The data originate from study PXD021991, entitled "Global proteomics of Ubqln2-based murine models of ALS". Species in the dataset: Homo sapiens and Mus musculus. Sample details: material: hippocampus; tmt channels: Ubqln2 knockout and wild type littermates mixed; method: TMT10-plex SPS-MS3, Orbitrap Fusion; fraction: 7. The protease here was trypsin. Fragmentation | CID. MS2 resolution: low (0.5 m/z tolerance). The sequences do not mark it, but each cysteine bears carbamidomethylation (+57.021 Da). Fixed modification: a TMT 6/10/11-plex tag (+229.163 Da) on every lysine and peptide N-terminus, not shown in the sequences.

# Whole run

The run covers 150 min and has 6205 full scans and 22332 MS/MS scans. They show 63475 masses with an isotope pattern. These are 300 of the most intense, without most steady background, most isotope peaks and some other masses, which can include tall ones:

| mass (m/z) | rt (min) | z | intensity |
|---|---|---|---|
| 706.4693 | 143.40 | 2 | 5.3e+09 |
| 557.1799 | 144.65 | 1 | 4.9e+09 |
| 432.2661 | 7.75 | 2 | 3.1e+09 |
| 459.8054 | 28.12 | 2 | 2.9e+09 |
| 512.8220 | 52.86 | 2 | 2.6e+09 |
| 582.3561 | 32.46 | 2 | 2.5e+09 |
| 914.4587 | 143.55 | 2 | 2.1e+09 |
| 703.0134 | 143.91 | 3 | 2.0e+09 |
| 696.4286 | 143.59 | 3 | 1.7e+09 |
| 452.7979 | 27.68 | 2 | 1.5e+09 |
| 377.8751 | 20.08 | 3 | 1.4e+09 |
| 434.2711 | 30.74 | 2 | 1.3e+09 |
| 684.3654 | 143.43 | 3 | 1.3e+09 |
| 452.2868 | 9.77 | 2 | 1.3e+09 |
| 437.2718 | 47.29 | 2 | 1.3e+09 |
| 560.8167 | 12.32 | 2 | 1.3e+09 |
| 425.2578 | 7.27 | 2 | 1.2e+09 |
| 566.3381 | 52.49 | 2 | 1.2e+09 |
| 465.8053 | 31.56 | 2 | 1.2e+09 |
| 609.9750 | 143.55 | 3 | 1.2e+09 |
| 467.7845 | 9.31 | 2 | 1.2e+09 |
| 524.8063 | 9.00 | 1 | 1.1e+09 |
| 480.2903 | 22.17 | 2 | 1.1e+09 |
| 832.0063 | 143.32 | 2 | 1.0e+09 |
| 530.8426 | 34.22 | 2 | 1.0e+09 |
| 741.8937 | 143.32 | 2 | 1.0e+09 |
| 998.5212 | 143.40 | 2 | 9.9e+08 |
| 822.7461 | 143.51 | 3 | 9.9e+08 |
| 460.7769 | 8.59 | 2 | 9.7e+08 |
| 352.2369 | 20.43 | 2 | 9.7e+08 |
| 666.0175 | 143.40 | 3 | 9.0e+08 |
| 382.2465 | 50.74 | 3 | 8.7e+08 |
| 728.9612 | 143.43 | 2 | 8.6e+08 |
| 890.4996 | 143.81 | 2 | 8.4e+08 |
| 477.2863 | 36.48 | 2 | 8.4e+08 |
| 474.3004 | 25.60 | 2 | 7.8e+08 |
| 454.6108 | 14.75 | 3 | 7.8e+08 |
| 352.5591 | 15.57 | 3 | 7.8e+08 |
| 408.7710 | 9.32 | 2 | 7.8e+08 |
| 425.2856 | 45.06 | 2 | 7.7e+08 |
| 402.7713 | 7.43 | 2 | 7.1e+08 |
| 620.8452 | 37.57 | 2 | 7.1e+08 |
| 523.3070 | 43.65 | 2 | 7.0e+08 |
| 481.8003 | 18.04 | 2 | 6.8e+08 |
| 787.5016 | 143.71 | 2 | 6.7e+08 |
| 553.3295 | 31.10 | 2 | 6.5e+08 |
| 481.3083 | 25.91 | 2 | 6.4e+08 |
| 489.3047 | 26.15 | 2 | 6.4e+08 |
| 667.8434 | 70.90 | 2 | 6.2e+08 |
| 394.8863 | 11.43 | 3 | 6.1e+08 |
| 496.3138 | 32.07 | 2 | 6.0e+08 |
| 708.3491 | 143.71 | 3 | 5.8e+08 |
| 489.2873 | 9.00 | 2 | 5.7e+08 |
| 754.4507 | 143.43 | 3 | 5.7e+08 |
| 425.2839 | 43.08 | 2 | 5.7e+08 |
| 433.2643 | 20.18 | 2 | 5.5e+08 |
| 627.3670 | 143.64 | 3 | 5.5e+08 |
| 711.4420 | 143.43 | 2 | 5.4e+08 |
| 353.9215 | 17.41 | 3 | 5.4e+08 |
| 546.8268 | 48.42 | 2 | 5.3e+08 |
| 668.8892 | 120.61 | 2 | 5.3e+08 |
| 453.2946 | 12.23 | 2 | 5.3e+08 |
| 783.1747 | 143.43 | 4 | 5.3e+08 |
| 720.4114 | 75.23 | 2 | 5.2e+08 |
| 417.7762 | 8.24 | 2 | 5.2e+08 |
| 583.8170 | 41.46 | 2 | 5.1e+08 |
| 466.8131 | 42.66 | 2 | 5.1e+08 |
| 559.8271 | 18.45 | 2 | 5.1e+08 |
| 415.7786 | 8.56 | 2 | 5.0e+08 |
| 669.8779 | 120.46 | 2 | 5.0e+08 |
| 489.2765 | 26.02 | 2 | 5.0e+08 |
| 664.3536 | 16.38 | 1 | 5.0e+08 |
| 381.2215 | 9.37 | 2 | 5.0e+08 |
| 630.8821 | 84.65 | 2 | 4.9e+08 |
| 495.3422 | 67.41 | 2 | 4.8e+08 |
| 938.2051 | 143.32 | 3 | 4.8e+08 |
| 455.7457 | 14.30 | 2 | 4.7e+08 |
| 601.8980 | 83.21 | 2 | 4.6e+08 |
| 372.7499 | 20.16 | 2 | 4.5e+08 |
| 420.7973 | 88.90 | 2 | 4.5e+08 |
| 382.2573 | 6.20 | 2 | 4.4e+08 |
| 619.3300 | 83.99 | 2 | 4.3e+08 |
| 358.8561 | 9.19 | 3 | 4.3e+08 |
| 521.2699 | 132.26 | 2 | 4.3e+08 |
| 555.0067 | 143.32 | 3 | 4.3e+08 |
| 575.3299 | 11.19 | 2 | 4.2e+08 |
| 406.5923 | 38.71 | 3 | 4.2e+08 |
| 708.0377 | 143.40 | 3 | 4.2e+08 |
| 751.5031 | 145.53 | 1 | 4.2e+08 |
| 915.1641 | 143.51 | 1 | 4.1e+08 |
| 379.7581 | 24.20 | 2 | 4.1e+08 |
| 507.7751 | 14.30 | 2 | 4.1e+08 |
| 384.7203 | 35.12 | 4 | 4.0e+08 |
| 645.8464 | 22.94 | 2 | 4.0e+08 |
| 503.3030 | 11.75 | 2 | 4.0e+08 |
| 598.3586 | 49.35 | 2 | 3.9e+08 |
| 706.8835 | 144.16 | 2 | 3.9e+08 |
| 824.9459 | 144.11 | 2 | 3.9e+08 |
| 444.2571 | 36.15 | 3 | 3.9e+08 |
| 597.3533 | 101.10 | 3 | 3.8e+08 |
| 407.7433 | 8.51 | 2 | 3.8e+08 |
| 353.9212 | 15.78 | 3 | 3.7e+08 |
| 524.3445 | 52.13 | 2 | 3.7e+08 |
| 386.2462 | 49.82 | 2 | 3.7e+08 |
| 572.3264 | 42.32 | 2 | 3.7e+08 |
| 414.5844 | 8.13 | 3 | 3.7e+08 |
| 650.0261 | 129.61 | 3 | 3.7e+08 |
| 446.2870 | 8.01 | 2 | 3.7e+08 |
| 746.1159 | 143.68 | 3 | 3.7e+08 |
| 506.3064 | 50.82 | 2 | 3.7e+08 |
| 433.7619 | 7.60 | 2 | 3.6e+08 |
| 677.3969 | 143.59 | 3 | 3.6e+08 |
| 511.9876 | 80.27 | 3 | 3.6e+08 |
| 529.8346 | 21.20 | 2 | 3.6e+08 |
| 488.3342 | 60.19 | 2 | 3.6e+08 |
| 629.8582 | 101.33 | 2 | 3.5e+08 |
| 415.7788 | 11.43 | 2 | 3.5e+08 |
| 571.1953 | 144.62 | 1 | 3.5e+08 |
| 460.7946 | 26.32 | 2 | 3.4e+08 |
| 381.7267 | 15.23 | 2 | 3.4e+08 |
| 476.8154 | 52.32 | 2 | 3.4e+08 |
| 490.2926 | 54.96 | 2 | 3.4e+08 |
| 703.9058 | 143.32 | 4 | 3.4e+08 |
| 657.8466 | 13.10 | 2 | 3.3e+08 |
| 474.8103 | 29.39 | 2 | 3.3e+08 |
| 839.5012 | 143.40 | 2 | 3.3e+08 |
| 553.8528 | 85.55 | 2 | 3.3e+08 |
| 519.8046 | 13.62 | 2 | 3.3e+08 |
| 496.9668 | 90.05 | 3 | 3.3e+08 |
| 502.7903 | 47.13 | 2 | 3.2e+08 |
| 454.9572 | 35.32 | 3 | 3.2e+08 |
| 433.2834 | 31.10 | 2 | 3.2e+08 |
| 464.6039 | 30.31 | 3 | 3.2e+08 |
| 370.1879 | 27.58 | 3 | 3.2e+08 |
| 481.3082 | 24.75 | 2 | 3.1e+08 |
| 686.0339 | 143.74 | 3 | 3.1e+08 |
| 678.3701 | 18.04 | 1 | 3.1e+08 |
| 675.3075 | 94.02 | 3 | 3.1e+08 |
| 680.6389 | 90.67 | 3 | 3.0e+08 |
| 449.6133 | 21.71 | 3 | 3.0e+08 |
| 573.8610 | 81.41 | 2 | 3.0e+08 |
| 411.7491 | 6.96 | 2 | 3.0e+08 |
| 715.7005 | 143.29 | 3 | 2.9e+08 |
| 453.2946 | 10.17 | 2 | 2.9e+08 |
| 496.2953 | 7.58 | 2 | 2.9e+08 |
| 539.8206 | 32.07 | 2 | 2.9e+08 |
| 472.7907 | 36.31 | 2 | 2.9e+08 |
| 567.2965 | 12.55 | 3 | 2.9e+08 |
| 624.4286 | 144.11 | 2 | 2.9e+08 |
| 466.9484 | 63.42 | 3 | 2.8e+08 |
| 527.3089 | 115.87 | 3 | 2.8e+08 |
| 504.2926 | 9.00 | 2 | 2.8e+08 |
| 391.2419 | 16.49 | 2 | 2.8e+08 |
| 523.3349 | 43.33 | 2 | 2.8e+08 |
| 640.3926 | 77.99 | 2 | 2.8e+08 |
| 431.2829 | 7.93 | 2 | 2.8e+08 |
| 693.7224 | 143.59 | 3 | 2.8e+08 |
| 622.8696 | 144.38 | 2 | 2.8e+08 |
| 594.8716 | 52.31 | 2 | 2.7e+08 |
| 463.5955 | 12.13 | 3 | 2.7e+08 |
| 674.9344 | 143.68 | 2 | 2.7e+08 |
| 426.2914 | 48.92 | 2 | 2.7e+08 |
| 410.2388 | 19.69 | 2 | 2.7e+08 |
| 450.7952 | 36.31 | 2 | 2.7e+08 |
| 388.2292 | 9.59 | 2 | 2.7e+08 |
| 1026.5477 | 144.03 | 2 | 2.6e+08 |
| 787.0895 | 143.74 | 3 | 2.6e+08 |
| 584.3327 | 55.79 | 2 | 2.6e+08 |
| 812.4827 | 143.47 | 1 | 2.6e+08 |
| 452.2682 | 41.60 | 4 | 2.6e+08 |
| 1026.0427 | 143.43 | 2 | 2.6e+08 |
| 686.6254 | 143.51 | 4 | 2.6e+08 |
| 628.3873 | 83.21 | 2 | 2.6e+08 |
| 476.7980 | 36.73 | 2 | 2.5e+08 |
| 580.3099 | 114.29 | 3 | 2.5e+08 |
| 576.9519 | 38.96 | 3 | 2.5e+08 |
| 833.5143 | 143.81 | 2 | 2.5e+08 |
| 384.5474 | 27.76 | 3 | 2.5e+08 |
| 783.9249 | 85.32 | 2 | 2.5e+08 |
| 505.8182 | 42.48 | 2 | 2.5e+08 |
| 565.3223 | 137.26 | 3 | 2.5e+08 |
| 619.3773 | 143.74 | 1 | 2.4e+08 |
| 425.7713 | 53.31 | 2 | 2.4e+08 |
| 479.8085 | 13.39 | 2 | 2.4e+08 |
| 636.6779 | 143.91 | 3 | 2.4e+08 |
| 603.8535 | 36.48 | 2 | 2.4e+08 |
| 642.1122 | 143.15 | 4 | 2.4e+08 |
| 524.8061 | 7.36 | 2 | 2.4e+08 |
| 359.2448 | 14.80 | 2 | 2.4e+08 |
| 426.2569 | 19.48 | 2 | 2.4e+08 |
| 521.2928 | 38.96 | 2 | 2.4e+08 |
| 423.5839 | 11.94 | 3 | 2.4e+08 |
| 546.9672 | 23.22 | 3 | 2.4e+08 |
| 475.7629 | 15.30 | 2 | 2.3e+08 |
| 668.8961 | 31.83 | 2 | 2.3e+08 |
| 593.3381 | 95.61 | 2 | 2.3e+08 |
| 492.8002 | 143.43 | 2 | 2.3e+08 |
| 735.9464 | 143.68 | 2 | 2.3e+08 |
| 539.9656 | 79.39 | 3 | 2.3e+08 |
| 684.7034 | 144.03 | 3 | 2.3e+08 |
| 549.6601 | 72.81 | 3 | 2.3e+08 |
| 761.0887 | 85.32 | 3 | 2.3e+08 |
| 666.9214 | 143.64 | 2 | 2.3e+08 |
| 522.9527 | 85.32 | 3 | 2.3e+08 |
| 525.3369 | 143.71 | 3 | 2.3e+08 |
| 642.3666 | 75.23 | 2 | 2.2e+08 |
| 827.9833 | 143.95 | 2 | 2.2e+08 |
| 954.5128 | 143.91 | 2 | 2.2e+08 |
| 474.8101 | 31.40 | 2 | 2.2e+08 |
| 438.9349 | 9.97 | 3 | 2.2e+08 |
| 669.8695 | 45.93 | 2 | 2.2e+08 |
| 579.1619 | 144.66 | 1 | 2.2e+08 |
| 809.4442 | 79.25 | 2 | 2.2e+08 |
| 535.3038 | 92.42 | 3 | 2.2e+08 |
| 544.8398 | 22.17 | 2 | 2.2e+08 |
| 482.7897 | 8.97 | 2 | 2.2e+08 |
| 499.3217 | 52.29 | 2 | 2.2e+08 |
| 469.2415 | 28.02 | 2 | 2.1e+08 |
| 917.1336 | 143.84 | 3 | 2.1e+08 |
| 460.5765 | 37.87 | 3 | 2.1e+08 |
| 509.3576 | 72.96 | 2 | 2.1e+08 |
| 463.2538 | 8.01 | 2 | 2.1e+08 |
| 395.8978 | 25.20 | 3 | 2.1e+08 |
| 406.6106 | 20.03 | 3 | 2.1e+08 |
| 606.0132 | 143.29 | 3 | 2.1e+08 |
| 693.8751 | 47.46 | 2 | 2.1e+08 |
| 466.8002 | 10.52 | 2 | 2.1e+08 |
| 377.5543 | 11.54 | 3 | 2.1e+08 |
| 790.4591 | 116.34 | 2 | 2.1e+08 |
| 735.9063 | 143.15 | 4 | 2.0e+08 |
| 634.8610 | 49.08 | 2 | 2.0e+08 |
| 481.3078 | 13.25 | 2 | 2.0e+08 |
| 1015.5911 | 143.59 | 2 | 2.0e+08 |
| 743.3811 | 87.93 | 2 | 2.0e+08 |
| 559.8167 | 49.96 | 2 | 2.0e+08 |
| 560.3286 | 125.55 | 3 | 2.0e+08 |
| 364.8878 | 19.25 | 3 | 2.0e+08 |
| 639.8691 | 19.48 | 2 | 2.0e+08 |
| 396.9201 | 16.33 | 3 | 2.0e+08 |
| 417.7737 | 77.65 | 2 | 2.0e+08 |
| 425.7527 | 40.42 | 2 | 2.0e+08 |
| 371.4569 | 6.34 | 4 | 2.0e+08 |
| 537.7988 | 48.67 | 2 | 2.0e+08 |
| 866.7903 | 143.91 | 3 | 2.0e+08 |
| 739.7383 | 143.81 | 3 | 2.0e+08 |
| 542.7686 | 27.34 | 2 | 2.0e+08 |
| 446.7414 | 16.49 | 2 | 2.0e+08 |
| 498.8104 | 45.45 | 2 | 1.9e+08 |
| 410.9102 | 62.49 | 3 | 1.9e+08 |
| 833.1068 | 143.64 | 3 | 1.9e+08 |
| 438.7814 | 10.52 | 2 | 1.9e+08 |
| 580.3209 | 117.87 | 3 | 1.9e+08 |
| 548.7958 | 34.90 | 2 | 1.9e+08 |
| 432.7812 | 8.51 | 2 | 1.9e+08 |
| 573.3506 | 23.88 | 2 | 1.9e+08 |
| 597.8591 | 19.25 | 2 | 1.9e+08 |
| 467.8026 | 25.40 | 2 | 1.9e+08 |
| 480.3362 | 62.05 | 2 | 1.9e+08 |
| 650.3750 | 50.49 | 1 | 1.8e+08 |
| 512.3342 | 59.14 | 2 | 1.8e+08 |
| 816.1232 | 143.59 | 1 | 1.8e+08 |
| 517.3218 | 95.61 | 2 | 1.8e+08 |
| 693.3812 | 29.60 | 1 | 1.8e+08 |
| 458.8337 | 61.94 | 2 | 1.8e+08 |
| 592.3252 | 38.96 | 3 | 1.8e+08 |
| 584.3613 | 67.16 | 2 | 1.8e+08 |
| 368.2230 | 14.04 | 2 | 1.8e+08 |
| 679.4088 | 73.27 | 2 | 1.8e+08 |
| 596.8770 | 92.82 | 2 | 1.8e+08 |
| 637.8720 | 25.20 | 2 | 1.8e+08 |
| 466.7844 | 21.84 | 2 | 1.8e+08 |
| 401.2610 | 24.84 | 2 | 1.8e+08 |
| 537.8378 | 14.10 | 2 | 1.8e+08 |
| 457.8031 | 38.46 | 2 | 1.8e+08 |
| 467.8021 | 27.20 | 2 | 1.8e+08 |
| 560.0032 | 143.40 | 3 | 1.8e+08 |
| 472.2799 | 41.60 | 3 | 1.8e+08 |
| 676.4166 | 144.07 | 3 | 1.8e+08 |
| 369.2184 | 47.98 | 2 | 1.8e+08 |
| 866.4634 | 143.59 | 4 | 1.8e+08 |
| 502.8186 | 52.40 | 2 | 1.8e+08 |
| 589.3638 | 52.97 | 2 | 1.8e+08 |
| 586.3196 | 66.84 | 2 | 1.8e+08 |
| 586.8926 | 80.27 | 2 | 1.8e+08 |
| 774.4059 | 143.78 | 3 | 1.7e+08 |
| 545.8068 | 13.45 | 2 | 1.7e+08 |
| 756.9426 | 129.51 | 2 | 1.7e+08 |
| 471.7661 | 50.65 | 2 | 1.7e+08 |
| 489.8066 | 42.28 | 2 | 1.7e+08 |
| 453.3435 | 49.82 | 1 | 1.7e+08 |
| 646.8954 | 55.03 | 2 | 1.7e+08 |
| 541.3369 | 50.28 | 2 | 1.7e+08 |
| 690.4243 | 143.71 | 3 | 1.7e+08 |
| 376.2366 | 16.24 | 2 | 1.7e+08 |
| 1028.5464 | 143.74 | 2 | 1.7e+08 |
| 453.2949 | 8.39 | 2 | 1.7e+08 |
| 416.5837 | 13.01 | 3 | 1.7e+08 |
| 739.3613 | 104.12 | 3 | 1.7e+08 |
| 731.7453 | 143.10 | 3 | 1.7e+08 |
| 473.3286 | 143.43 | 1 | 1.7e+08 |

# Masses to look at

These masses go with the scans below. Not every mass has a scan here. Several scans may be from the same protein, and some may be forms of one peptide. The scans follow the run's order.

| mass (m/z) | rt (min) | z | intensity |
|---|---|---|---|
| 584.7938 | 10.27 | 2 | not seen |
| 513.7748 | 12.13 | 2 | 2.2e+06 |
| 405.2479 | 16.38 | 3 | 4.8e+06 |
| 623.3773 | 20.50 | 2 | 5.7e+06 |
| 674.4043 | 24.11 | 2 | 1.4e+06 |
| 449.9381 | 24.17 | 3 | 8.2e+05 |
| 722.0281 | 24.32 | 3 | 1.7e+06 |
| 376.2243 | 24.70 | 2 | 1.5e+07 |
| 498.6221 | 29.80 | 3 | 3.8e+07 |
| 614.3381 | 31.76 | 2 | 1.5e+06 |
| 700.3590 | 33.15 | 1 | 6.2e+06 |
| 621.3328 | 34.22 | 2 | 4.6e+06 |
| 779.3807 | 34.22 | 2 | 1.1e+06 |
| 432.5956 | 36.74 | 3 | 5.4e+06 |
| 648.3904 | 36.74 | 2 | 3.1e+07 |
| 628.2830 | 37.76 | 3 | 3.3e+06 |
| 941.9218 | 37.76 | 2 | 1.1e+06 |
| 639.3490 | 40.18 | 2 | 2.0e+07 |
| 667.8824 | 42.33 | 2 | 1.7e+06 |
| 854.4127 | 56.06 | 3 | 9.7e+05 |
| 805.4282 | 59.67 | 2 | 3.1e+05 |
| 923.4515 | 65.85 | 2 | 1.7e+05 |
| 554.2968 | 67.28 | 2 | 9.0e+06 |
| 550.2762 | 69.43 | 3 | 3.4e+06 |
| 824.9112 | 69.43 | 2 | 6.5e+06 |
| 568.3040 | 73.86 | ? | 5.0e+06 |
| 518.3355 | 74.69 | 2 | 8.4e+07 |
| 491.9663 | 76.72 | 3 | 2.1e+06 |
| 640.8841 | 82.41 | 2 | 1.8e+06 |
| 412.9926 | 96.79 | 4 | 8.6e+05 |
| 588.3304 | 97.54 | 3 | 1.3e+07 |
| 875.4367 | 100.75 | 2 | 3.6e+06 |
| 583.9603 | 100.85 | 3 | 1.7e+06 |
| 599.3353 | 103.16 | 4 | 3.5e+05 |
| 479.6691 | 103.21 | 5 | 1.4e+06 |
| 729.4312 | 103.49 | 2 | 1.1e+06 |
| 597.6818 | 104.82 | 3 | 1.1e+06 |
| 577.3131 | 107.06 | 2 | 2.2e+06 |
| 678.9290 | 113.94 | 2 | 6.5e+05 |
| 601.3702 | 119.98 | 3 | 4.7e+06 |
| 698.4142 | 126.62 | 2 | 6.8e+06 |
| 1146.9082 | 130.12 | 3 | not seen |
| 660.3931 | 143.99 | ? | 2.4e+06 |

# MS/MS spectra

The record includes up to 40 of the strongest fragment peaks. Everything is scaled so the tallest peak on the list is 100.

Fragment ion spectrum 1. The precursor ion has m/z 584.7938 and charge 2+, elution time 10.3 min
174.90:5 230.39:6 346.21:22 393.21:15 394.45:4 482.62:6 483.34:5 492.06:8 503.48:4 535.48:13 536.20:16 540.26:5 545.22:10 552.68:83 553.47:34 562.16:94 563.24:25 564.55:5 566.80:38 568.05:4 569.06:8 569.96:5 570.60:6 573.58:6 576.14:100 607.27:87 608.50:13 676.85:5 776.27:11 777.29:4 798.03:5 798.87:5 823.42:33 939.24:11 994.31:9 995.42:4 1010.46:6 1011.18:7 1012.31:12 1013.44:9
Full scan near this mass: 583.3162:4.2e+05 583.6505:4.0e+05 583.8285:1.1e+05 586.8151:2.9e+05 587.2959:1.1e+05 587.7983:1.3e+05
Ion assignments: 174.90 = y1 | 346.21 = y3 | 562.16 = y5 | 776.27 = y7 | 393.21 = b1 | 492.06 = b2 | 607.27 = b3 | 823.42 = b5 | 994.31 = b7 | 545.22 = y5-NH3 | 576.14 = p-H2O 2+ | 563.24 = y5 13C | 777.29 = y7 13C | 995.42 = b7 13C
Candidate: YVDSEGNR [confident]

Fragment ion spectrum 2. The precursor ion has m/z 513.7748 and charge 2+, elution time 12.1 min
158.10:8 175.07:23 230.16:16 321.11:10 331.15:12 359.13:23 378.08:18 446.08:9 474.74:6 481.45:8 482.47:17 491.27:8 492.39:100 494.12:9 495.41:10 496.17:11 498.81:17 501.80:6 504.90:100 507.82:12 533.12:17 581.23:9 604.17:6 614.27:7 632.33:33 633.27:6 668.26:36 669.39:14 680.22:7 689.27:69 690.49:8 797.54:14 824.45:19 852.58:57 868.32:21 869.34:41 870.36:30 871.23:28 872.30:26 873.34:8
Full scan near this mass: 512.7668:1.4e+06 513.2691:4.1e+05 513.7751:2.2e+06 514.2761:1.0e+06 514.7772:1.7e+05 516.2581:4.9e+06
Ion assignments: 175.07 = y1 | 494.12 = y4 | 581.23 = y5 | 668.26 = y6 | 359.13 = b1 | 446.08 = b2 | 533.12 = b3 | 632.33 = b4 | 689.27 = b5 | 158.10 = y1-NH3 | 321.11 = y2-NH3 | 378.08 = y3-NH3 | 614.27 = b4-H2O | 331.15 = a1 | 504.90 = p-H2O 2+ | 633.27 = b4 13C | 669.39 = y6 13C
Candidate: ESSVGYR [confident]

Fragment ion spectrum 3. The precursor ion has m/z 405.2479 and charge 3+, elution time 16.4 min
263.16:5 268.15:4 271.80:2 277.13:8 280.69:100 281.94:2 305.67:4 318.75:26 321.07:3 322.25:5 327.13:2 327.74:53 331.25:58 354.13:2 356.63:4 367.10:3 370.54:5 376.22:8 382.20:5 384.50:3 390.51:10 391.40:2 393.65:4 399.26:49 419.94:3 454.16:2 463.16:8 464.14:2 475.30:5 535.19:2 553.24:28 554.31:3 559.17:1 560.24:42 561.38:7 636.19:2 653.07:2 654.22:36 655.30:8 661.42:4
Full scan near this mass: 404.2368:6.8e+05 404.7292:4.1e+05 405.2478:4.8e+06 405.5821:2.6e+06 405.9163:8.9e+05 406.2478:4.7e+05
Ion assignments: 463.16 = y2 | 560.24 = y3 | 280.69 = y3 2+ | 661.42 = y4 | 331.25 = y4 2+ | 367.10 = b1 | 454.16 = b2 | 553.24 = b3 | 277.13 = b3 2+ | 654.22 = b4 | 327.74 = b4 2+ | 318.75 = b4-H2O 2+ | 399.26 = p-H2O 3+ | 464.14 = y2 13C | 554.31 = b3 13C | 561.38 = y3 13C | 655.30 = b4 13C
Candidate: HSVTPSK [confident]

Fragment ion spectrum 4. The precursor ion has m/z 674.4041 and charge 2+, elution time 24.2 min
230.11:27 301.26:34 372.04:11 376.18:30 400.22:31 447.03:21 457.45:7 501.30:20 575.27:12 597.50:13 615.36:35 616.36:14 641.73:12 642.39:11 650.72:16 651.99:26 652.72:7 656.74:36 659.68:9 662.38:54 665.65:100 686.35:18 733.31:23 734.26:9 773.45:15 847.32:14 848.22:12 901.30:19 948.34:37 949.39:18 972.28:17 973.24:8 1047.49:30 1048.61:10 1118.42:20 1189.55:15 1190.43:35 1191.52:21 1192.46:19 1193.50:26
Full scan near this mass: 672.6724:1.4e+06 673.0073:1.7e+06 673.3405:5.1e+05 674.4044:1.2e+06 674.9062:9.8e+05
Ion assignments: 376.18 = y1 | 447.03 = y2 | 575.27 = y3 | 662.38 = y4 | 733.31 = y5 | 847.32 = y6 | 948.34 = y7 | 1047.49 = y8 | 301.26 = b1 | 400.22 = b2 | 501.30 = b3 | 615.36 = b4 | 686.35 = b5 | 773.45 = b6 | 901.30 = b7 | 972.28 = b8 | 372.04 = a2 | 665.65 = p-H2O 2+ | 616.36 = b4 13C | 734.26 = y5 13C | 949.39 = y7 13C | 973.24 = b8 13C | 1048.61 = y8 13C
Candidate: AVTNASQAK [confident]

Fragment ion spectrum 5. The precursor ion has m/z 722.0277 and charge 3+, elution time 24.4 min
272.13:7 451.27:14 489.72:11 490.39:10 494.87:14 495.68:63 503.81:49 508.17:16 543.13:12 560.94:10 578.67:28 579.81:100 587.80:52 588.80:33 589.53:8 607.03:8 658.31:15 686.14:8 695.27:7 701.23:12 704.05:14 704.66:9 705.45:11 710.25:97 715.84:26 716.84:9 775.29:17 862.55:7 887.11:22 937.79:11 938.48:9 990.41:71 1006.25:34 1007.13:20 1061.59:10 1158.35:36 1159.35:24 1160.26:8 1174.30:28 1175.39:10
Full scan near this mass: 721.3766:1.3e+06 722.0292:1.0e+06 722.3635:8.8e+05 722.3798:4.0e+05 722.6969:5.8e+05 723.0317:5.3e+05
Ion assignments: 272.13 = y2 | 560.94 = y5 | 705.45 = y7 | 990.41 = y10 | 495.68 = y10 2+ | 1061.59 = y11 | 1158.35 = y12 | 579.81 = y12 2+ | 695.27 = y15 2+ | 775.29 = b6 | 862.55 = b7 | 1006.25 = b9 | 503.81 = b9 2+ | 1174.30 = b11 | 587.80 = b11 2+ | 686.14 = y15-H2O 2+ | 658.31 = b5-H2O | 578.67 = b11-H2O 2+ | 937.79 = b19-H2O 2+ | 543.13 = y5-H2O or b10-H2O 2+ | 715.84 = p-H2O 3+ | 1007.13 = b9 13C | 1159.35 = y12 13C | 1175.39 = b11 13C
Candidate: QGSSSVSGSPAPSTSGTSTPR [probable]

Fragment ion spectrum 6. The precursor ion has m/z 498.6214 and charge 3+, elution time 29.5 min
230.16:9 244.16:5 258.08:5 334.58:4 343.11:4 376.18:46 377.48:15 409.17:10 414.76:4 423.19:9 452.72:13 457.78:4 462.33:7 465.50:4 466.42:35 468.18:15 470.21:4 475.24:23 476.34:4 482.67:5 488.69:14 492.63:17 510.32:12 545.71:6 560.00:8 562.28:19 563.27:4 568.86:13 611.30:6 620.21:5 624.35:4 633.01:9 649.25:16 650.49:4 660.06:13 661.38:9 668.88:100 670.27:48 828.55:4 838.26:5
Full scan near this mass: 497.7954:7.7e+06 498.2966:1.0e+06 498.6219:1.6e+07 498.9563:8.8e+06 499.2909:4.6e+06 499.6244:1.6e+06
Ion assignments: 376.18 = y1 | 475.24 = y2 | 562.28 = y3 | 649.25 = y4 | 258.08 = b2 2+ | 343.11 = b4 2+ | 423.19 = b5 2+ | 466.42 = b6 2+ | 510.32 = b7 2+ | 560.00 = b8 2+ | 611.30 = b3-NH3 | 457.78 = b6-H2O 2+ | 492.63 = p-H2O 3+ | 476.34 = y2 13C | 563.27 = y3 13C
Candidate: RELGCSSVK [confident]

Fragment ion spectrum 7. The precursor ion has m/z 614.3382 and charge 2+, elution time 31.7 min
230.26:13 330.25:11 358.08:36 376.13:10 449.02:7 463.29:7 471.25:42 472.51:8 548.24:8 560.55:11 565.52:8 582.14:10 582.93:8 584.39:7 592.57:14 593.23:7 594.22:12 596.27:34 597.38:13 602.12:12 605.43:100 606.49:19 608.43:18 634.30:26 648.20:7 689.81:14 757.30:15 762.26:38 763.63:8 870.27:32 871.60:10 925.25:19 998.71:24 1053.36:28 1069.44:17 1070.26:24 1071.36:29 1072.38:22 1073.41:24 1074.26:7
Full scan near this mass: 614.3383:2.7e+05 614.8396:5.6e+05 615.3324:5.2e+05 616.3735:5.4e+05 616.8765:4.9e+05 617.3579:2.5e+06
Ion assignments: 594.22 = y4 | 757.30 = y5 | 870.27 = y6 | 358.08 = b1 | 471.25 = b2 | 634.30 = b3 | 762.26 = b4 | 925.25 = b5 | 1053.36 = b6 | 449.02 = y3-NH3 | 330.25 = a1 | 605.43 = p-H2O 2+
Candidate: QLYQYQR [confident]

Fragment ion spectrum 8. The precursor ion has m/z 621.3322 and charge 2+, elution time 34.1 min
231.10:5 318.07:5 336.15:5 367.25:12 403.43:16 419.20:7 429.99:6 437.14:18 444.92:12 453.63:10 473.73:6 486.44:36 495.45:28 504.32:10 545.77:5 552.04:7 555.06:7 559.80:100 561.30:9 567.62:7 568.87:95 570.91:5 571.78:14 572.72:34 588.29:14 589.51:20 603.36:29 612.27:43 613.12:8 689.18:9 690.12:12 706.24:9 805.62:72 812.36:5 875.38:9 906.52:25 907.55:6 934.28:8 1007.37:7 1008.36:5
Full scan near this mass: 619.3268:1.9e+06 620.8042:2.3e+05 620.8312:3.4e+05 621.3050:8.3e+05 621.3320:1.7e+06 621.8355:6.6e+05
Ion assignments: 336.15 = y3 | 437.14 = y4 | 875.38 = y8 | 367.25 = b1 | 706.24 = b4 | 805.62 = b5 | 403.43 = b5 2+ | 906.52 = b6 | 504.32 = b7 2+ | 568.87 = b8 2+ | 318.07 = y3-H2O | 419.20 = y4-H2O | 612.27 = p-H2O 2+ | 907.55 = b6 13C
Candidate: HPELVTTES [confident]

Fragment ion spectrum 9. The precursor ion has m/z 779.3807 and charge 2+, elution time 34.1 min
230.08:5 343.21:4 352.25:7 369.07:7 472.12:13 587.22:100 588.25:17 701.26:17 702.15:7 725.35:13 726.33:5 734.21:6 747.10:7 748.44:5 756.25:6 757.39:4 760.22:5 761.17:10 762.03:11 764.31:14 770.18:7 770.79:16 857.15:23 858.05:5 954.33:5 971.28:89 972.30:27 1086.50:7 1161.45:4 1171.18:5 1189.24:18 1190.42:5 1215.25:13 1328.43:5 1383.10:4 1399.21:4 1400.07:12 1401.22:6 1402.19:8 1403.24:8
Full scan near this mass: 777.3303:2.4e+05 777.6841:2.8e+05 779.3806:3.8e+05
Ion assignments: 369.07 = y3 | 760.22 = y7 | 857.15 = y8 | 971.28 = y9 | 1215.25 = y11 | 343.21 = b1 | 472.12 = b2 | 587.22 = b3 | 701.26 = b4 | 1189.24 = b9 | 954.33 = y9-NH3 | 1161.45 = a9 | 588.25 = b3 13C | 702.15 = b4 13C | 858.05 = y8 13C | 972.30 = y9 13C | 1190.42 = b9 13C
Candidate: LEDNPCSGSPPR [confident]

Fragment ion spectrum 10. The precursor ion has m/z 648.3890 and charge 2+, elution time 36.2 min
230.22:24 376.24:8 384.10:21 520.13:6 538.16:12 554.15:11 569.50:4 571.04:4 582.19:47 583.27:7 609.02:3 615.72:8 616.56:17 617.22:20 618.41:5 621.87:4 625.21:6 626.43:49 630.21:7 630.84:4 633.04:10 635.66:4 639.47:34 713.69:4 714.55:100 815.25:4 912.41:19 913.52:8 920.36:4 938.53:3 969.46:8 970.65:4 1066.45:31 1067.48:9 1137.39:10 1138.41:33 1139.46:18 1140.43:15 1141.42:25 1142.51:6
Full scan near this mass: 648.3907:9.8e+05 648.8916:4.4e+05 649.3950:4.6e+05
Ion assignments: 376.24 = y1 | 520.13 = y3 | 617.22 = y4 | 714.55 = y5 | 912.41 = y7 | 969.46 = y8 | 384.10 = b2 | 582.19 = b4 | 920.36 = b8 | 639.47 = p-H2O 2+ | 583.27 = b4 13C | 618.41 = y4 13C | 913.52 = y7 13C | 970.65 = y8 13C
Candidate: PGPTPPGSK [confident]

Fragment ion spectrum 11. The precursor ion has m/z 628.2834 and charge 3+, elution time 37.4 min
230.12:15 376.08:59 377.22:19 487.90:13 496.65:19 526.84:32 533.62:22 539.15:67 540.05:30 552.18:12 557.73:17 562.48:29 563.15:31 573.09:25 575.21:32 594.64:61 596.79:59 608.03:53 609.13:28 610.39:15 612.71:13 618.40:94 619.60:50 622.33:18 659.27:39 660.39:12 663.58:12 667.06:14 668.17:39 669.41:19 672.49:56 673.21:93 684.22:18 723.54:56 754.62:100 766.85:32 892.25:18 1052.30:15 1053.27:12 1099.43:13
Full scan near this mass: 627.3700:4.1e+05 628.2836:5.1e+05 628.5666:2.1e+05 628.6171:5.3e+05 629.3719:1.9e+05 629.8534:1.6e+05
Ion assignments: 376.08 = y1 | 539.15 = y2 | 668.17 = y3 | 496.65 = y5 2+ | 892.25 = b6 | 1052.30 = b7 | 526.84 = b7 2+ | 608.03 = b8 2+ | 673.21 = b9 2+ | 754.62 = b10 2+ | 663.58 = b9-H2O 2+ | 622.33 = p-H2O 3+ | 377.22 = y1 13C | 540.05 = y2 13C | 1053.27 = b7 13C
Candidate: SCDDGQCYEYK [probable]

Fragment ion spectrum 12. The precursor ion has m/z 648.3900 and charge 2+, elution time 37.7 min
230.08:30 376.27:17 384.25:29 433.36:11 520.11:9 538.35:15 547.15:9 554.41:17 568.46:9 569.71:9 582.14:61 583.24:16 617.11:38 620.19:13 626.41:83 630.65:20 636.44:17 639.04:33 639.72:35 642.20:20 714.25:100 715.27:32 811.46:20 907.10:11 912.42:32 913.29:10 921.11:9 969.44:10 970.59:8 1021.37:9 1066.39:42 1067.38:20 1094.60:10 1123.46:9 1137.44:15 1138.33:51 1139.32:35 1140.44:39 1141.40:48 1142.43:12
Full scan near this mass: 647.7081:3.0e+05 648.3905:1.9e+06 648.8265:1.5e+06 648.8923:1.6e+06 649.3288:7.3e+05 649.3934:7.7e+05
The same precursor as scan 10, but 2 min later. Shared peaks include that scan's b2, b4, y1, y3, y4, y5, y7 and y8.
Ion assignments: 376.27 = y1 | 520.11 = y3 | 617.11 = y4 | 714.25 = y5 | 912.42 = y7 | 969.44 = y8 | 384.25 = b2 | 582.14 = b4 | 639.72 = p-H2O 2+ | 583.24 = b4 13C | 715.27 = y5 13C | 913.29 = y7 13C
Candidate: PGPTPPGSK [confident]

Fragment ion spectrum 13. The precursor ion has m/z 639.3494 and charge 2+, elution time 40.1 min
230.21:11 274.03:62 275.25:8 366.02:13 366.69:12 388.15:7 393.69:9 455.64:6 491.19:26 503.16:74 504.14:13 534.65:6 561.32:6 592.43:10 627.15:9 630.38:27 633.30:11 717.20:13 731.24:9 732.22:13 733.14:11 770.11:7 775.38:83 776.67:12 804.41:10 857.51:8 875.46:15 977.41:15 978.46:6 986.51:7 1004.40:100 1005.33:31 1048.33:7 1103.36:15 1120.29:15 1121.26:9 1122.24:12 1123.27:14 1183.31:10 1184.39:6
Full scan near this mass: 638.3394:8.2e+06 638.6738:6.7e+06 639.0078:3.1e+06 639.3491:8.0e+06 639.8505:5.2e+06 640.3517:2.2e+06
Ion assignments: 274.03 = y2 | 561.32 = y5 | 775.38 = y7 | 977.41 = y9 | 388.15 = b2 | 503.16 = b3 | 717.20 = b5 | 804.41 = b6 | 875.46 = b7 | 1004.40 = b8 | 1103.36 = b9 | 857.51 = b7-H2O | 986.51 = b8-H2O | 630.38 = p-H2O 2+ | 504.14 = b3 13C | 978.46 = y9 13C | 1005.33 = b8 13C
Candidate: ASDTLSAEVR [confident]

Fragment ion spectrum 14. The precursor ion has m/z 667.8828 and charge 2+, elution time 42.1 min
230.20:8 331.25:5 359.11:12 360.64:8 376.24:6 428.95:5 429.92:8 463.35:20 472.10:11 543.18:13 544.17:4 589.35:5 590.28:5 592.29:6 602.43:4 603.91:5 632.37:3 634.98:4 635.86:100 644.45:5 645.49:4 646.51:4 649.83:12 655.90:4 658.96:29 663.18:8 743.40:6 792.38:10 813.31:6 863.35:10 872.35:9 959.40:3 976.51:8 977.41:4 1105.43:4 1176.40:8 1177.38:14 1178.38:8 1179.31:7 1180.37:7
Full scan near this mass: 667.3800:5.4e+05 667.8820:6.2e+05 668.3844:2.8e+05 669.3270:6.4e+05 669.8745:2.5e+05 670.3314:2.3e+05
Ion assignments: 376.24 = y1 | 463.35 = y2 | 592.29 = y3 | 663.18 = y4 | 792.38 = y5 | 863.35 = y6 | 976.51 = y7 | 359.11 = b1 | 472.10 = b2 | 543.18 = b3 | 743.40 = b5 | 872.35 = b6 | 331.25 = a1 | 658.96 = p-H2O 2+ | 544.17 = b3 13C | 977.41 = y7 13C
Candidate: ELAEAESK [confident]

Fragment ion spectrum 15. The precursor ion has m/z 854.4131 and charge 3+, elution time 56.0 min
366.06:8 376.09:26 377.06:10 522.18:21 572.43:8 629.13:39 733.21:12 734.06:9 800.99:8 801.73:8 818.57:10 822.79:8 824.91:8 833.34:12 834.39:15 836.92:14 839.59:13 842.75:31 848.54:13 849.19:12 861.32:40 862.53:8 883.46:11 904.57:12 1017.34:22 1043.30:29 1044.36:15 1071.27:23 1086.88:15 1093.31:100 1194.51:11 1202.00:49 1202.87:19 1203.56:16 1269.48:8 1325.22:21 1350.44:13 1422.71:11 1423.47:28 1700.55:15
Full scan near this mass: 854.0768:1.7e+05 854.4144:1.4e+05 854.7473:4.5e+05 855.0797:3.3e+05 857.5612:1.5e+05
Ion assignments: -
Candidate: not identified

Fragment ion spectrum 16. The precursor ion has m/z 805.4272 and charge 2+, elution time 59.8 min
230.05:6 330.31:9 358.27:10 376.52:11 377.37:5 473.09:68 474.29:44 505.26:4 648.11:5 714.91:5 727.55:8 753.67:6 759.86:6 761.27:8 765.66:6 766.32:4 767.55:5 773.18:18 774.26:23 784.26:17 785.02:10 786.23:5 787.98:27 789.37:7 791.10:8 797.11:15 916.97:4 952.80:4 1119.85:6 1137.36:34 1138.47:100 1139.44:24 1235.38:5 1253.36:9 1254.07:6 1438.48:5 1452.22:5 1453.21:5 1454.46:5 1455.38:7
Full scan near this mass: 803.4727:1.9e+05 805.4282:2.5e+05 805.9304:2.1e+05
Ion assignments: 376.52 = y1 | 505.26 = y2 | 753.67 = y4 | 1137.36 = y8 | 358.27 = b1 | 473.09 = b2 | 330.31 = a1
Candidate: QDPGTEFTEK [confident]

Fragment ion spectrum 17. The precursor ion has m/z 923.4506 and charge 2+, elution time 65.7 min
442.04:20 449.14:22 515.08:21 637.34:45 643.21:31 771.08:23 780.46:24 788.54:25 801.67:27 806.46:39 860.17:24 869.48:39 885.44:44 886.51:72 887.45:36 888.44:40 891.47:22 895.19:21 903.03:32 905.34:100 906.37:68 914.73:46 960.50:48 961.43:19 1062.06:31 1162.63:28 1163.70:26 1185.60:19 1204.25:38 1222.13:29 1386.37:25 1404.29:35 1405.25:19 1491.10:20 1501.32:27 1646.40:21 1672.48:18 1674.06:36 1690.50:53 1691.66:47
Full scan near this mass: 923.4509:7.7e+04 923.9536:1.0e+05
Ion assignments: 442.04 = y4 | 903.03 = y8 | 960.50 = y9 | 1501.32 = y14 | 515.08 = b3 | 643.21 = b4 | 771.08 = b5 | 1204.25 = b9 | 1404.29 = b11 | 1690.50 = b14 | 1386.37 = b11-H2O | 1672.48 = b14-H2O | 961.43 = y9 13C | 1405.25 = b11 13C | 1691.66 = b14 13C
Candidate: DAVQQDGFNSLNTAH [confident]

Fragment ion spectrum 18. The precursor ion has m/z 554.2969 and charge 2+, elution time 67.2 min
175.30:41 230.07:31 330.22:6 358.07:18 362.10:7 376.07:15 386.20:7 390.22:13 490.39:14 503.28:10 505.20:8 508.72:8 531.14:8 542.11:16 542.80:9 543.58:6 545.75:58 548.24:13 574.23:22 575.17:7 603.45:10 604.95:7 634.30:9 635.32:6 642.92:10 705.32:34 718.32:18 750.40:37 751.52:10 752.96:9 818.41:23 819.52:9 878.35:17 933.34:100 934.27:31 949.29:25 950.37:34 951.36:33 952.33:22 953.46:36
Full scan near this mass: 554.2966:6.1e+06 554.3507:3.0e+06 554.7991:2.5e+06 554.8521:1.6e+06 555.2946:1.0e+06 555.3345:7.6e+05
Ion assignments: 718.32 = y6 | 390.22 = b1 | 503.28 = b2 | 574.23 = b3 | 705.32 = b4 | 818.41 = b5 | 933.34 = b6 | 386.20 = y3-NH3 | 362.10 = a1 | 575.17 = b3 13C | 819.52 = b5 13C | 934.27 = b6 13C
Candidate: CLAMIDR [confident]

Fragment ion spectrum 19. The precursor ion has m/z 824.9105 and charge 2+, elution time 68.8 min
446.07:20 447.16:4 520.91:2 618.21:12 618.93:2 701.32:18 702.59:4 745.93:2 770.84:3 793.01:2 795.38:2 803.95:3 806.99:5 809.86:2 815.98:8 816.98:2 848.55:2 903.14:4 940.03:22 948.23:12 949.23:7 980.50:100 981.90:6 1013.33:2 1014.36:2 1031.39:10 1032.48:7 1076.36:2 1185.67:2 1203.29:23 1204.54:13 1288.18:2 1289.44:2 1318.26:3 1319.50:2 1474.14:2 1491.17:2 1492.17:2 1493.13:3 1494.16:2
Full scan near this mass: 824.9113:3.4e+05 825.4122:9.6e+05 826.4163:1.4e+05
Ion assignments: 701.32 = y5 | 903.14 = y7 | 1031.39 = y8 | 1203.29 = y10 | 1318.26 = y11 | 446.07 = b2 | 618.21 = b4 | 948.23 = b7 | 1076.36 = b8 | 1013.33 = y8-H2O | 447.16 = b2 13C | 949.23 = b7 13C | 1032.48 = y8 13C
Candidate: TN(+0.98)GDQSDQLVWR [confident]

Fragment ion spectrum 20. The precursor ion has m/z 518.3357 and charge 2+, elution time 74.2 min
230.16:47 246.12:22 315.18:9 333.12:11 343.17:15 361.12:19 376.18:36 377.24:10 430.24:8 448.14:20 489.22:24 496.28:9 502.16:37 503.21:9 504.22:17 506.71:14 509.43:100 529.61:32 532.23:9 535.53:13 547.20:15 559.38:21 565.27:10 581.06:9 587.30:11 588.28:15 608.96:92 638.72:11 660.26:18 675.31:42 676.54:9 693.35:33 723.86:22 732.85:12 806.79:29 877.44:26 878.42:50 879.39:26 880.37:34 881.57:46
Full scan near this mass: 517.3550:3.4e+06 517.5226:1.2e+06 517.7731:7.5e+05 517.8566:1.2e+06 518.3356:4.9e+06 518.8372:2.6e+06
Ion assignments: 246.12 = y2 | 693.35 = y6 | 315.18 = a1 | 343.17 = y3 or b1 | 509.43 = p-H2O 2+
Candidate: LRPPPAR [probable]

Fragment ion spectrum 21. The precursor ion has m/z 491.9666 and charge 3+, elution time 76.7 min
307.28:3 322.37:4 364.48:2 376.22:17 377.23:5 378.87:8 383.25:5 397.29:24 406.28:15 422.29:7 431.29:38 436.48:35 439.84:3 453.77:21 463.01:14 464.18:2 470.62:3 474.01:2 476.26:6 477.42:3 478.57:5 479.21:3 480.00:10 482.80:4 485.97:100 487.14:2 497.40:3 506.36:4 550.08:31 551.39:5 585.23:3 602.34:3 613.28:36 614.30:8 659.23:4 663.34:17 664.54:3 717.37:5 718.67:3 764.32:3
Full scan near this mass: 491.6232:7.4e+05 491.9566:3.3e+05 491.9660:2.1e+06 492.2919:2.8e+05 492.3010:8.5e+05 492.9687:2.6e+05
Ion assignments: 376.22 = y1 | 663.34 = y4 | 764.32 = y5 | 431.29 = y6 2+ | 476.26 = b2 | 613.28 = b3 | 406.28 = b5 2+ | 463.01 = b6 2+ | 506.36 = b7 2+ | 397.29 = b5-H2O 2+ | 453.77 = b6-H2O 2+ | 550.08 = b8 2+ or y3 | 485.97 = p-H2O 3+ | 614.30 = b3 13C | 664.54 = y4 13C
Candidate: FVHPTLSSK [confident]

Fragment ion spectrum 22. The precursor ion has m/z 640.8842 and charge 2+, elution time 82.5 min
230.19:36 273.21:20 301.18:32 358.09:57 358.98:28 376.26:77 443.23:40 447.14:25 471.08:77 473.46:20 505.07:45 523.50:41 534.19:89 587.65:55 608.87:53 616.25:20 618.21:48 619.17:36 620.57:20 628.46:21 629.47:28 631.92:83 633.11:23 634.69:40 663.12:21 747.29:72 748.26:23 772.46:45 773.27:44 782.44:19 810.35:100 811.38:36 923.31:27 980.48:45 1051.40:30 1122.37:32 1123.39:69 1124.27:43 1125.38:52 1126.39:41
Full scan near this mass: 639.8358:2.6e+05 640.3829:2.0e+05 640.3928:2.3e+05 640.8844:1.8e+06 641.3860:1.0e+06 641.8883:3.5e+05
Ion assignments: 376.26 = y1 | 534.19 = y3 | 663.12 = y4 | 810.35 = y5 | 923.31 = y6 | 358.09 = b1 | 471.08 = b2 | 618.21 = b3 | 747.29 = b4 | 443.23 = a2 | 631.92 = p-H2O 2+ | 748.26 = b4 13C | 811.38 = y5 13C
Candidate: QLFEASK [probable]; QIFEASK [unlikely]

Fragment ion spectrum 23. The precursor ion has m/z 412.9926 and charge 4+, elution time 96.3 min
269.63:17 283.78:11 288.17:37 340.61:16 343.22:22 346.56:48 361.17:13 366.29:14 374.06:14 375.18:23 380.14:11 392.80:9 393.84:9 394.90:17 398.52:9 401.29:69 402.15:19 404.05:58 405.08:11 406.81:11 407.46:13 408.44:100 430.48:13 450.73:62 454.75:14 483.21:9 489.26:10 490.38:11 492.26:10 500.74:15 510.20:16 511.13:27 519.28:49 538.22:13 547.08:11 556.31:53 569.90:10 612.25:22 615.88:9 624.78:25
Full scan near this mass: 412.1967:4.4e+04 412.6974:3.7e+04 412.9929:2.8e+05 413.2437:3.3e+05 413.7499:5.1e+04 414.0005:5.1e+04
Ion assignments: 288.17 = y2 | 401.29 = y3 | 538.22 = y4 | 407.46 = y6 2+ | 450.73 = y7 2+ | 519.28 = y8 2+ | 346.56 = y8 3+ | 569.90 = y9 2+ | 404.05 = y10 3+ | 343.22 = b1 | 511.13 = b3 | 612.25 = b4 | 556.31 = b8 2+ | 624.78 = b9 2+ | 483.21 = a3 or b7-H2O 2+ | 408.44 = p-H2O 4+ | 402.15 = y3 13C
Candidate: LPATHSFQHLLR [confident]

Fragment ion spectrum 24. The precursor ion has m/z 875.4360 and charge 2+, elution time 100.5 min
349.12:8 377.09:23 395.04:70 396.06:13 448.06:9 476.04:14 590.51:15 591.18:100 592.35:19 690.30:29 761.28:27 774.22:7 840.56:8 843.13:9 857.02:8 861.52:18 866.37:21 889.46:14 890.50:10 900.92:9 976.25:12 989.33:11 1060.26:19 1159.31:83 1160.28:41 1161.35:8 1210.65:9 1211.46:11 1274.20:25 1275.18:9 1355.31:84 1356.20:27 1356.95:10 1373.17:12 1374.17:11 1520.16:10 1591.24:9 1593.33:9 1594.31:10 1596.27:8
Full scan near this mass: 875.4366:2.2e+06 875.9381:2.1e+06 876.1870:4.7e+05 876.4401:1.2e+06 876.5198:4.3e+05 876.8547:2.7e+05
Ion assignments: 395.04 = y3 | 774.22 = y6 | 989.33 = y8 | 1060.26 = y9 | 1159.31 = y10 | 1274.20 = y11 | 377.09 = b1 | 476.04 = b2 | 591.18 = b3 | 690.30 = b4 | 761.28 = b5 | 889.46 = b6 | 976.25 = b7 | 1355.31 = b10 | 843.13 = y7-H2O | 349.12 = a1 | 448.06 = a2 | 866.37 = p-H2O 2+ | 396.06 = y3 13C | 592.35 = b3 13C | 890.50 = b6 13C | 1160.28 = y10 13C | 1275.18 = y11 13C | 1356.20 = b10 13C
Candidate: FVDVAQSTYDYGR [confident]

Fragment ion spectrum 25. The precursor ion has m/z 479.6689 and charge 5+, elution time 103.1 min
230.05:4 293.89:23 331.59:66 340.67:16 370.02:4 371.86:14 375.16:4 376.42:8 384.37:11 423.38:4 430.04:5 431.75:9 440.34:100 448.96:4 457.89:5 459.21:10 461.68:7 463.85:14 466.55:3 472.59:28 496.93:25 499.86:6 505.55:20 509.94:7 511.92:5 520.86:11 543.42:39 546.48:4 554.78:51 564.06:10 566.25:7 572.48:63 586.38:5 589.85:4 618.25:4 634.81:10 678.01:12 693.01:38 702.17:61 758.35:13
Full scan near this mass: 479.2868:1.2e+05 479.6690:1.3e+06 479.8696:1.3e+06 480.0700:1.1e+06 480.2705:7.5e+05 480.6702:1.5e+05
Ion assignments: 376.42 = y1 | 586.38 = y3 | 293.89 = y3 2+ | 371.86 = y4 2+ | 440.34 = y5 2+ | 496.93 = y6 2+ | 634.81 = y8 2+ | 678.01 = y9 2+ | 572.48 = y12 3+ | 543.42 = b3 | 340.67 = b4 2+ | 384.37 = b5 2+ | 520.86 = b7 2+ | 702.17 = b10 2+ | 693.01 = b10-H2O 2+ | 758.35 = b11 2+ or y10 2+
Candidate: LSLHSLCSCDIHRPLK [confident]

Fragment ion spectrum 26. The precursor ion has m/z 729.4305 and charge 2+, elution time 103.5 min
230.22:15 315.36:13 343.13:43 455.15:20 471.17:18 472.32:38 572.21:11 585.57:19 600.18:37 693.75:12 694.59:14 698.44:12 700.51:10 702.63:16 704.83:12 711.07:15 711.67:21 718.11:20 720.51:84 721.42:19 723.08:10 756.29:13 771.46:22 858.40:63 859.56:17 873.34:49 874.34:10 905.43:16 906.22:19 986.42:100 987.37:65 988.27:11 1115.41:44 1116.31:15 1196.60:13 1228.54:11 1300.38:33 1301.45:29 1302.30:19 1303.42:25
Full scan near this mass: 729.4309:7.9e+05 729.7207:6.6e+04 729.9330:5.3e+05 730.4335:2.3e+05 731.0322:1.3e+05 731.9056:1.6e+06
Ion assignments: 472.32 = y4 | 771.46 = y7 | 858.40 = y8 | 987.37 = y9 | 1115.41 = y10 | 343.13 = b1 | 471.17 = b2 | 600.18 = b3 | 873.34 = b6 | 986.42 = b7 | 1196.60 = b9 | 455.15 = y4-NH3 | 756.29 = b5-H2O | 572.21 = a3 | 720.51 = p-H2O 2+ | 859.56 = y8 13C | 874.34 = b6 13C | 988.27 = y9 13C | 1116.31 = y10 13C
Candidate: LQESSVIPLSR [confident]

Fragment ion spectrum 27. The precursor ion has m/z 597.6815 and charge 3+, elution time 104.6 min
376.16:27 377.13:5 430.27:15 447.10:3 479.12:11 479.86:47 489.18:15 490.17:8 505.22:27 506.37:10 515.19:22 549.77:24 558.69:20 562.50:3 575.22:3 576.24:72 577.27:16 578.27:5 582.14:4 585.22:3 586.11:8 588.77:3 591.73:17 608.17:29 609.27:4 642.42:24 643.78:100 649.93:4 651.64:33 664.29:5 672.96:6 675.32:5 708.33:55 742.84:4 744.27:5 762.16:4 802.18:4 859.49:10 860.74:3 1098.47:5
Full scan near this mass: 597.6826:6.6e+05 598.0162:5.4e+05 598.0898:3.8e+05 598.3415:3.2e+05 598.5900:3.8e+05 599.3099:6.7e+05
Ion assignments: 376.16 = y1 | 505.22 = y2 | 576.24 = y3 | 675.32 = y4 | 859.49 = b7 | 430.27 = b7 2+ | 479.86 = b8 2+ | 515.19 = b9 2+ | 558.69 = b10 2+ | 608.17 = b11 2+ | 643.78 = b12 2+ | 708.33 = b13 2+ | 744.27 = y5-H2O | 649.93 = y11-H2O 2+ | 1098.47 = b10-H2O | 549.77 = b10-H2O 2+ | 447.10 = a3 | 591.73 = p-H2O 3+ | 377.13 = y1 13C | 506.37 = y2 13C | 577.27 = y3 13C
Candidate: TSGVVQ(+0.98)GVASVAEK [probable]

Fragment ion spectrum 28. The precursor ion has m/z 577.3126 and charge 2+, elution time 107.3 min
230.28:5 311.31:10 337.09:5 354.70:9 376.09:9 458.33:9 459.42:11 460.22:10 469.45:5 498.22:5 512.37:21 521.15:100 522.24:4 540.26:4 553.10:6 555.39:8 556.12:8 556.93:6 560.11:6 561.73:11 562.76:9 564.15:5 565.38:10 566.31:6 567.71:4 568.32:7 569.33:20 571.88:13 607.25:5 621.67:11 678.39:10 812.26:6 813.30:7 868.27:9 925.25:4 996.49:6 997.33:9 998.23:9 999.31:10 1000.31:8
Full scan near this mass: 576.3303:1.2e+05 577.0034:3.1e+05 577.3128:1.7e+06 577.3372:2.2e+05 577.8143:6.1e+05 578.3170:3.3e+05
Ion assignments: -
Candidate: no peptide assigned

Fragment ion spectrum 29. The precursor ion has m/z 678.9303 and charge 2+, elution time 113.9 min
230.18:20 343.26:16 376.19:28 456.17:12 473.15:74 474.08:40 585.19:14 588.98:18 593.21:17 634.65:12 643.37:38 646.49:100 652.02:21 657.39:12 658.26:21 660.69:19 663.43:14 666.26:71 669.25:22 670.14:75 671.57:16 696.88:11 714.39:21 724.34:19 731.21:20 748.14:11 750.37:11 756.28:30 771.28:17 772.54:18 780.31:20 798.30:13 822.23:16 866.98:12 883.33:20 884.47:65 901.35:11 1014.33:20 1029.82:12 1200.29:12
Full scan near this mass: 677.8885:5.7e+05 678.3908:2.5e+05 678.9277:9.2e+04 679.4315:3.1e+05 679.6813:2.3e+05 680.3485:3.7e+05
Ion assignments: 376.19 = y1 | 473.15 = y2 | 643.37 = y4 | 772.54 = y5 | 901.35 = y6 | 1014.33 = y7 | 343.26 = b1 | 585.19 = b3 | 714.39 = b4 | 771.28 = b5 | 884.47 = b6 | 456.17 = b2 or y2-NH3 | 670.14 = p-H2O 2+
Candidate: ILEEGLPK [confident]

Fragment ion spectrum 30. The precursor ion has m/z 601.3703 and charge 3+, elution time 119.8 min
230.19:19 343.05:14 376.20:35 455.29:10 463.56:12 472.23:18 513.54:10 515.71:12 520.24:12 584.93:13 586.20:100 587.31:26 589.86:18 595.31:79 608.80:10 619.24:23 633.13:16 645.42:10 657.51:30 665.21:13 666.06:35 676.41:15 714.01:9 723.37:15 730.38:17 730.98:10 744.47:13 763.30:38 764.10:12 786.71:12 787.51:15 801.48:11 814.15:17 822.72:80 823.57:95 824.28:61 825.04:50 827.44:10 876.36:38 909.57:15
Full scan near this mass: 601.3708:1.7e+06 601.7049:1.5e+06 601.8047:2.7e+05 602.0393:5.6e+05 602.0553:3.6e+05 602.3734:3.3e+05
Ion assignments: 376.20 = y1 | 586.20 = y3 | 463.56 = y6 2+ | 520.24 = y7 2+ | 666.06 = y9 2+ | 730.38 = y10 2+ | 343.05 = b1 | 472.23 = b2 | 763.30 = b4 | 876.36 = b5 | 608.80 = b8 2+ | 657.51 = b9 2+ | 714.01 = b10 2+ | 595.31 = p-H2O 3+ | 587.31 = y3 13C
Candidate: LEQYLPSRPLK [likely]; LEQYIPSRPLK [unlikely]

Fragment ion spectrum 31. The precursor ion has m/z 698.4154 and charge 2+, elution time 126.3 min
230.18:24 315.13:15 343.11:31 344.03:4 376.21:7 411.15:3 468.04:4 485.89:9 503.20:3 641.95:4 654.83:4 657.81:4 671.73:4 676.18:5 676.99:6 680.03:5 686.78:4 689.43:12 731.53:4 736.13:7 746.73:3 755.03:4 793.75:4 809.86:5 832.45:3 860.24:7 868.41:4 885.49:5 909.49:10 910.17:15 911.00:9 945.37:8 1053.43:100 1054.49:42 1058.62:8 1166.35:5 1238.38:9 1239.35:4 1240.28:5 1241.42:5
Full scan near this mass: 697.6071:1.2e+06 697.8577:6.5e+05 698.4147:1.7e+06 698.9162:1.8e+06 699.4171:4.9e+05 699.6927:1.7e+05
Ion assignments: 885.49 = y7 | 1053.43 = y9 | 343.11 = b1 | 832.45 = b6 | 945.37 = b7 | 1058.62 = b8 | 868.41 = y7-NH3 | 315.13 = a1 | 689.43 = p-H2O 2+ | 1054.49 = y9 13C
Candidate: LPATGYLIYR [probable]

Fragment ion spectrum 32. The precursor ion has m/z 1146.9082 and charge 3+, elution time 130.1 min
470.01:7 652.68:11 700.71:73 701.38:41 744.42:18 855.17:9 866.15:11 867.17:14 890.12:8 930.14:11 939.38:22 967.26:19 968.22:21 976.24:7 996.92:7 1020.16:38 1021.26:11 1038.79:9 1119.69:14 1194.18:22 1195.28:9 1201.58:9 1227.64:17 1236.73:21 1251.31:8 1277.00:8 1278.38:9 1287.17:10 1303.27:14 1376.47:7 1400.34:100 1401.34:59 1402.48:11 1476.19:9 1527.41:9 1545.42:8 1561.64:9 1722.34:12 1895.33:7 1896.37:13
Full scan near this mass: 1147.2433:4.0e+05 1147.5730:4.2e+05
Ion assignments: 470.01 = y4 | 866.15 = y8 | 967.26 = y9 | 1303.27 = y13 | 1400.34 = y14 | 700.71 = y14 2+ | 744.42 = y15 2+ | 930.14 = y19 2+ | 1561.64 = y33 2+ | 1194.18 = b10 | 1251.31 = b11 | 976.24 = b19 2+ | 1236.73 = b25 2+ | 1287.17 = b26 2+ | 1527.41 = y16-NH3 | 1020.16 = b20 2+ or b8-H2O | 1278.38 = b26-H2O 2+ or b26-NH3 2+ | 1476.19 = b30-H2O 2+ or y31-NH3 2+ | 1195.28 = b10 13C | 1401.34 = y14 13C
Candidate: SPGAFDM(+15.99)SGVGGSLAESVGSPPPAATPTPTPPTR [probable]

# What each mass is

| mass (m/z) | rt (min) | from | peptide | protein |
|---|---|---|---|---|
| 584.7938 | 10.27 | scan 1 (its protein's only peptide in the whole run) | YVDSEGNR | Psmb5 (rests on one peptide) |
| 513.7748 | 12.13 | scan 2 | ESSVGYR | Rin1 |
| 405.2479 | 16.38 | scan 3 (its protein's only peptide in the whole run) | HSVTPSK | Clstn3 (rests on one peptide) |
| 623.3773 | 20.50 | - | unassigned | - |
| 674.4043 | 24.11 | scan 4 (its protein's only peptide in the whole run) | AVTNASQAK | Sh3rf1 (rests on one peptide) |
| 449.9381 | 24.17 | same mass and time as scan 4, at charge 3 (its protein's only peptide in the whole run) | AVTNASQAK | Sh3rf1 (rests on one peptide) |
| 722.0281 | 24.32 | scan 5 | QGSSSVSGSPAPSTSGTSTPR | Cacna1a |
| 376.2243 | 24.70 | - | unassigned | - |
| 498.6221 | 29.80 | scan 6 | RELGCSSVK | Fn3krp |
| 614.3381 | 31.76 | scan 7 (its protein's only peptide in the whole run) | QLYQYQR | Ints1 (rests on one peptide) |
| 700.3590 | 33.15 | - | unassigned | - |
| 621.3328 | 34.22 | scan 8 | HPELVTTES | Sestd1 |
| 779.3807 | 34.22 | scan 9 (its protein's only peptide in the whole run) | LEDNPCSGSPPR | Ctdspl2 (rests on one peptide) |
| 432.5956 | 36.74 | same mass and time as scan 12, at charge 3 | PGPTPPGSK | Epn1 |
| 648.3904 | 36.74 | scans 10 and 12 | PGPTPPGSK | Epn1 |
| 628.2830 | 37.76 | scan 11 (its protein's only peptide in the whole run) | SCDDGQCYEYK | Thsd7a (rests on one peptide) |
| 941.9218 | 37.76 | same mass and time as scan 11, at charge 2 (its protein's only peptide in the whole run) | SCDDGQCYEYK | Thsd7a (rests on one peptide) |
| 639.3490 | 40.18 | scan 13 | ASDTLSAEVR | Sptbn4 |
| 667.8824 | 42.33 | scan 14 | ELAEAESK | Pphln1 |
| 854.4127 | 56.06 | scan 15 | unassigned | - |
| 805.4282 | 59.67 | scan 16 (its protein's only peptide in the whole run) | QDPGTEFTEK | Cyp2s1 (rests on one peptide) |
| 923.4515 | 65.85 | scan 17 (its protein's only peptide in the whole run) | DAVQQDGFNSLNTAH | Ppp3cb (rests on one peptide) |
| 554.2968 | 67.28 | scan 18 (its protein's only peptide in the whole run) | CLAMIDR | Elp2 (rests on one peptide) |
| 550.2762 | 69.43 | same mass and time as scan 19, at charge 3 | TN(+0.98)GDQSDQLVWR | Cpne6 |
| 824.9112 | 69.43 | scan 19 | TN(+0.98)GDQSDQLVWR | Cpne6 |
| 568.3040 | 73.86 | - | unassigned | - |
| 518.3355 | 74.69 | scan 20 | LRPPPAR | Igfbp2 |
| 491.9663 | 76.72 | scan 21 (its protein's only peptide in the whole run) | FVHPTLSSK | Reep1 (rests on one peptide) |
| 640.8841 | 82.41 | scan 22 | QLFEASK | Sptbn4 (or a close relative) |
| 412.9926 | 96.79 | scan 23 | LPATHSFQHLLR | Rin1 |
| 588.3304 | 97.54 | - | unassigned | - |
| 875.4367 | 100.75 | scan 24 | FVDVAQSTYDYGR | Sestd1 |
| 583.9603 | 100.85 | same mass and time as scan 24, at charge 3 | FVDVAQSTYDYGR | Sestd1 |
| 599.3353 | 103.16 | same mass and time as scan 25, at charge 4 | LSLHSLCSCDIHRPLK | Cpne6 |
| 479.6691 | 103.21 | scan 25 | LSLHSLCSCDIHRPLK | Cpne6 |
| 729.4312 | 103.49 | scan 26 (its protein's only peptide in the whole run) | LQESSVIPLSR | Nudt18 (rests on one peptide) |
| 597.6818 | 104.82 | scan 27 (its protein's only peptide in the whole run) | TSGVVQ(+0.98)GVASVAEK | Sncb (rests on one peptide) |
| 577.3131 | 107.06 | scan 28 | unassigned | - |
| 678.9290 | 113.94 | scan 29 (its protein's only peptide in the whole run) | ILEEGLPK | Paqr8 (rests on one peptide) |
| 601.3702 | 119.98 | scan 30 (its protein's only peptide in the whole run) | LEQYLPSRPLK (I or L uncertain) | Chkb (rests on one peptide) |
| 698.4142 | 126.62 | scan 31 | LPATGYLIYR | Rin1 |
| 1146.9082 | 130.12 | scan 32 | SPGAFDM(+15.99)SGVGGSLAESVGSPPPAATPTPTPPTR | Epn1 |
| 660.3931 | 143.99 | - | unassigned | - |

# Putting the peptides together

- Scans 2, 23 and 31: 3 peptides of Ras and Rab interactor 1 (Rin1, Q921Q7). These scans cover residues 278-284, 607-618 and 682-691 of its 763 residues.
- Scans 8 and 24: 2 peptides of SEC14 domain and spectrin repeat-containing protein 1 (Sestd1, Q80UK0). These scans cover residues 544-556 and 688-696 of its 696 residues.
- Scans 10, 12 and 32: 2 peptides of Epsin-1 (Epn1, Q80VP1). These scans cover residues 434-467 and 490-498 of its 575 residues.
- Scans 13 and 22: 2 peptides of Spectrin beta chain (Sptbn4, Q8VIE5). These scans cover residues 1401-1407 and 2160-2169 of its 2561 residues. 1 of the peptides could also come from a close relative.
- Scans 19 and 25: 2 peptides of Copine-6 (Cpne6, Q9Z140). These scans cover residues 181-192 and 209-224 of its 557 residues.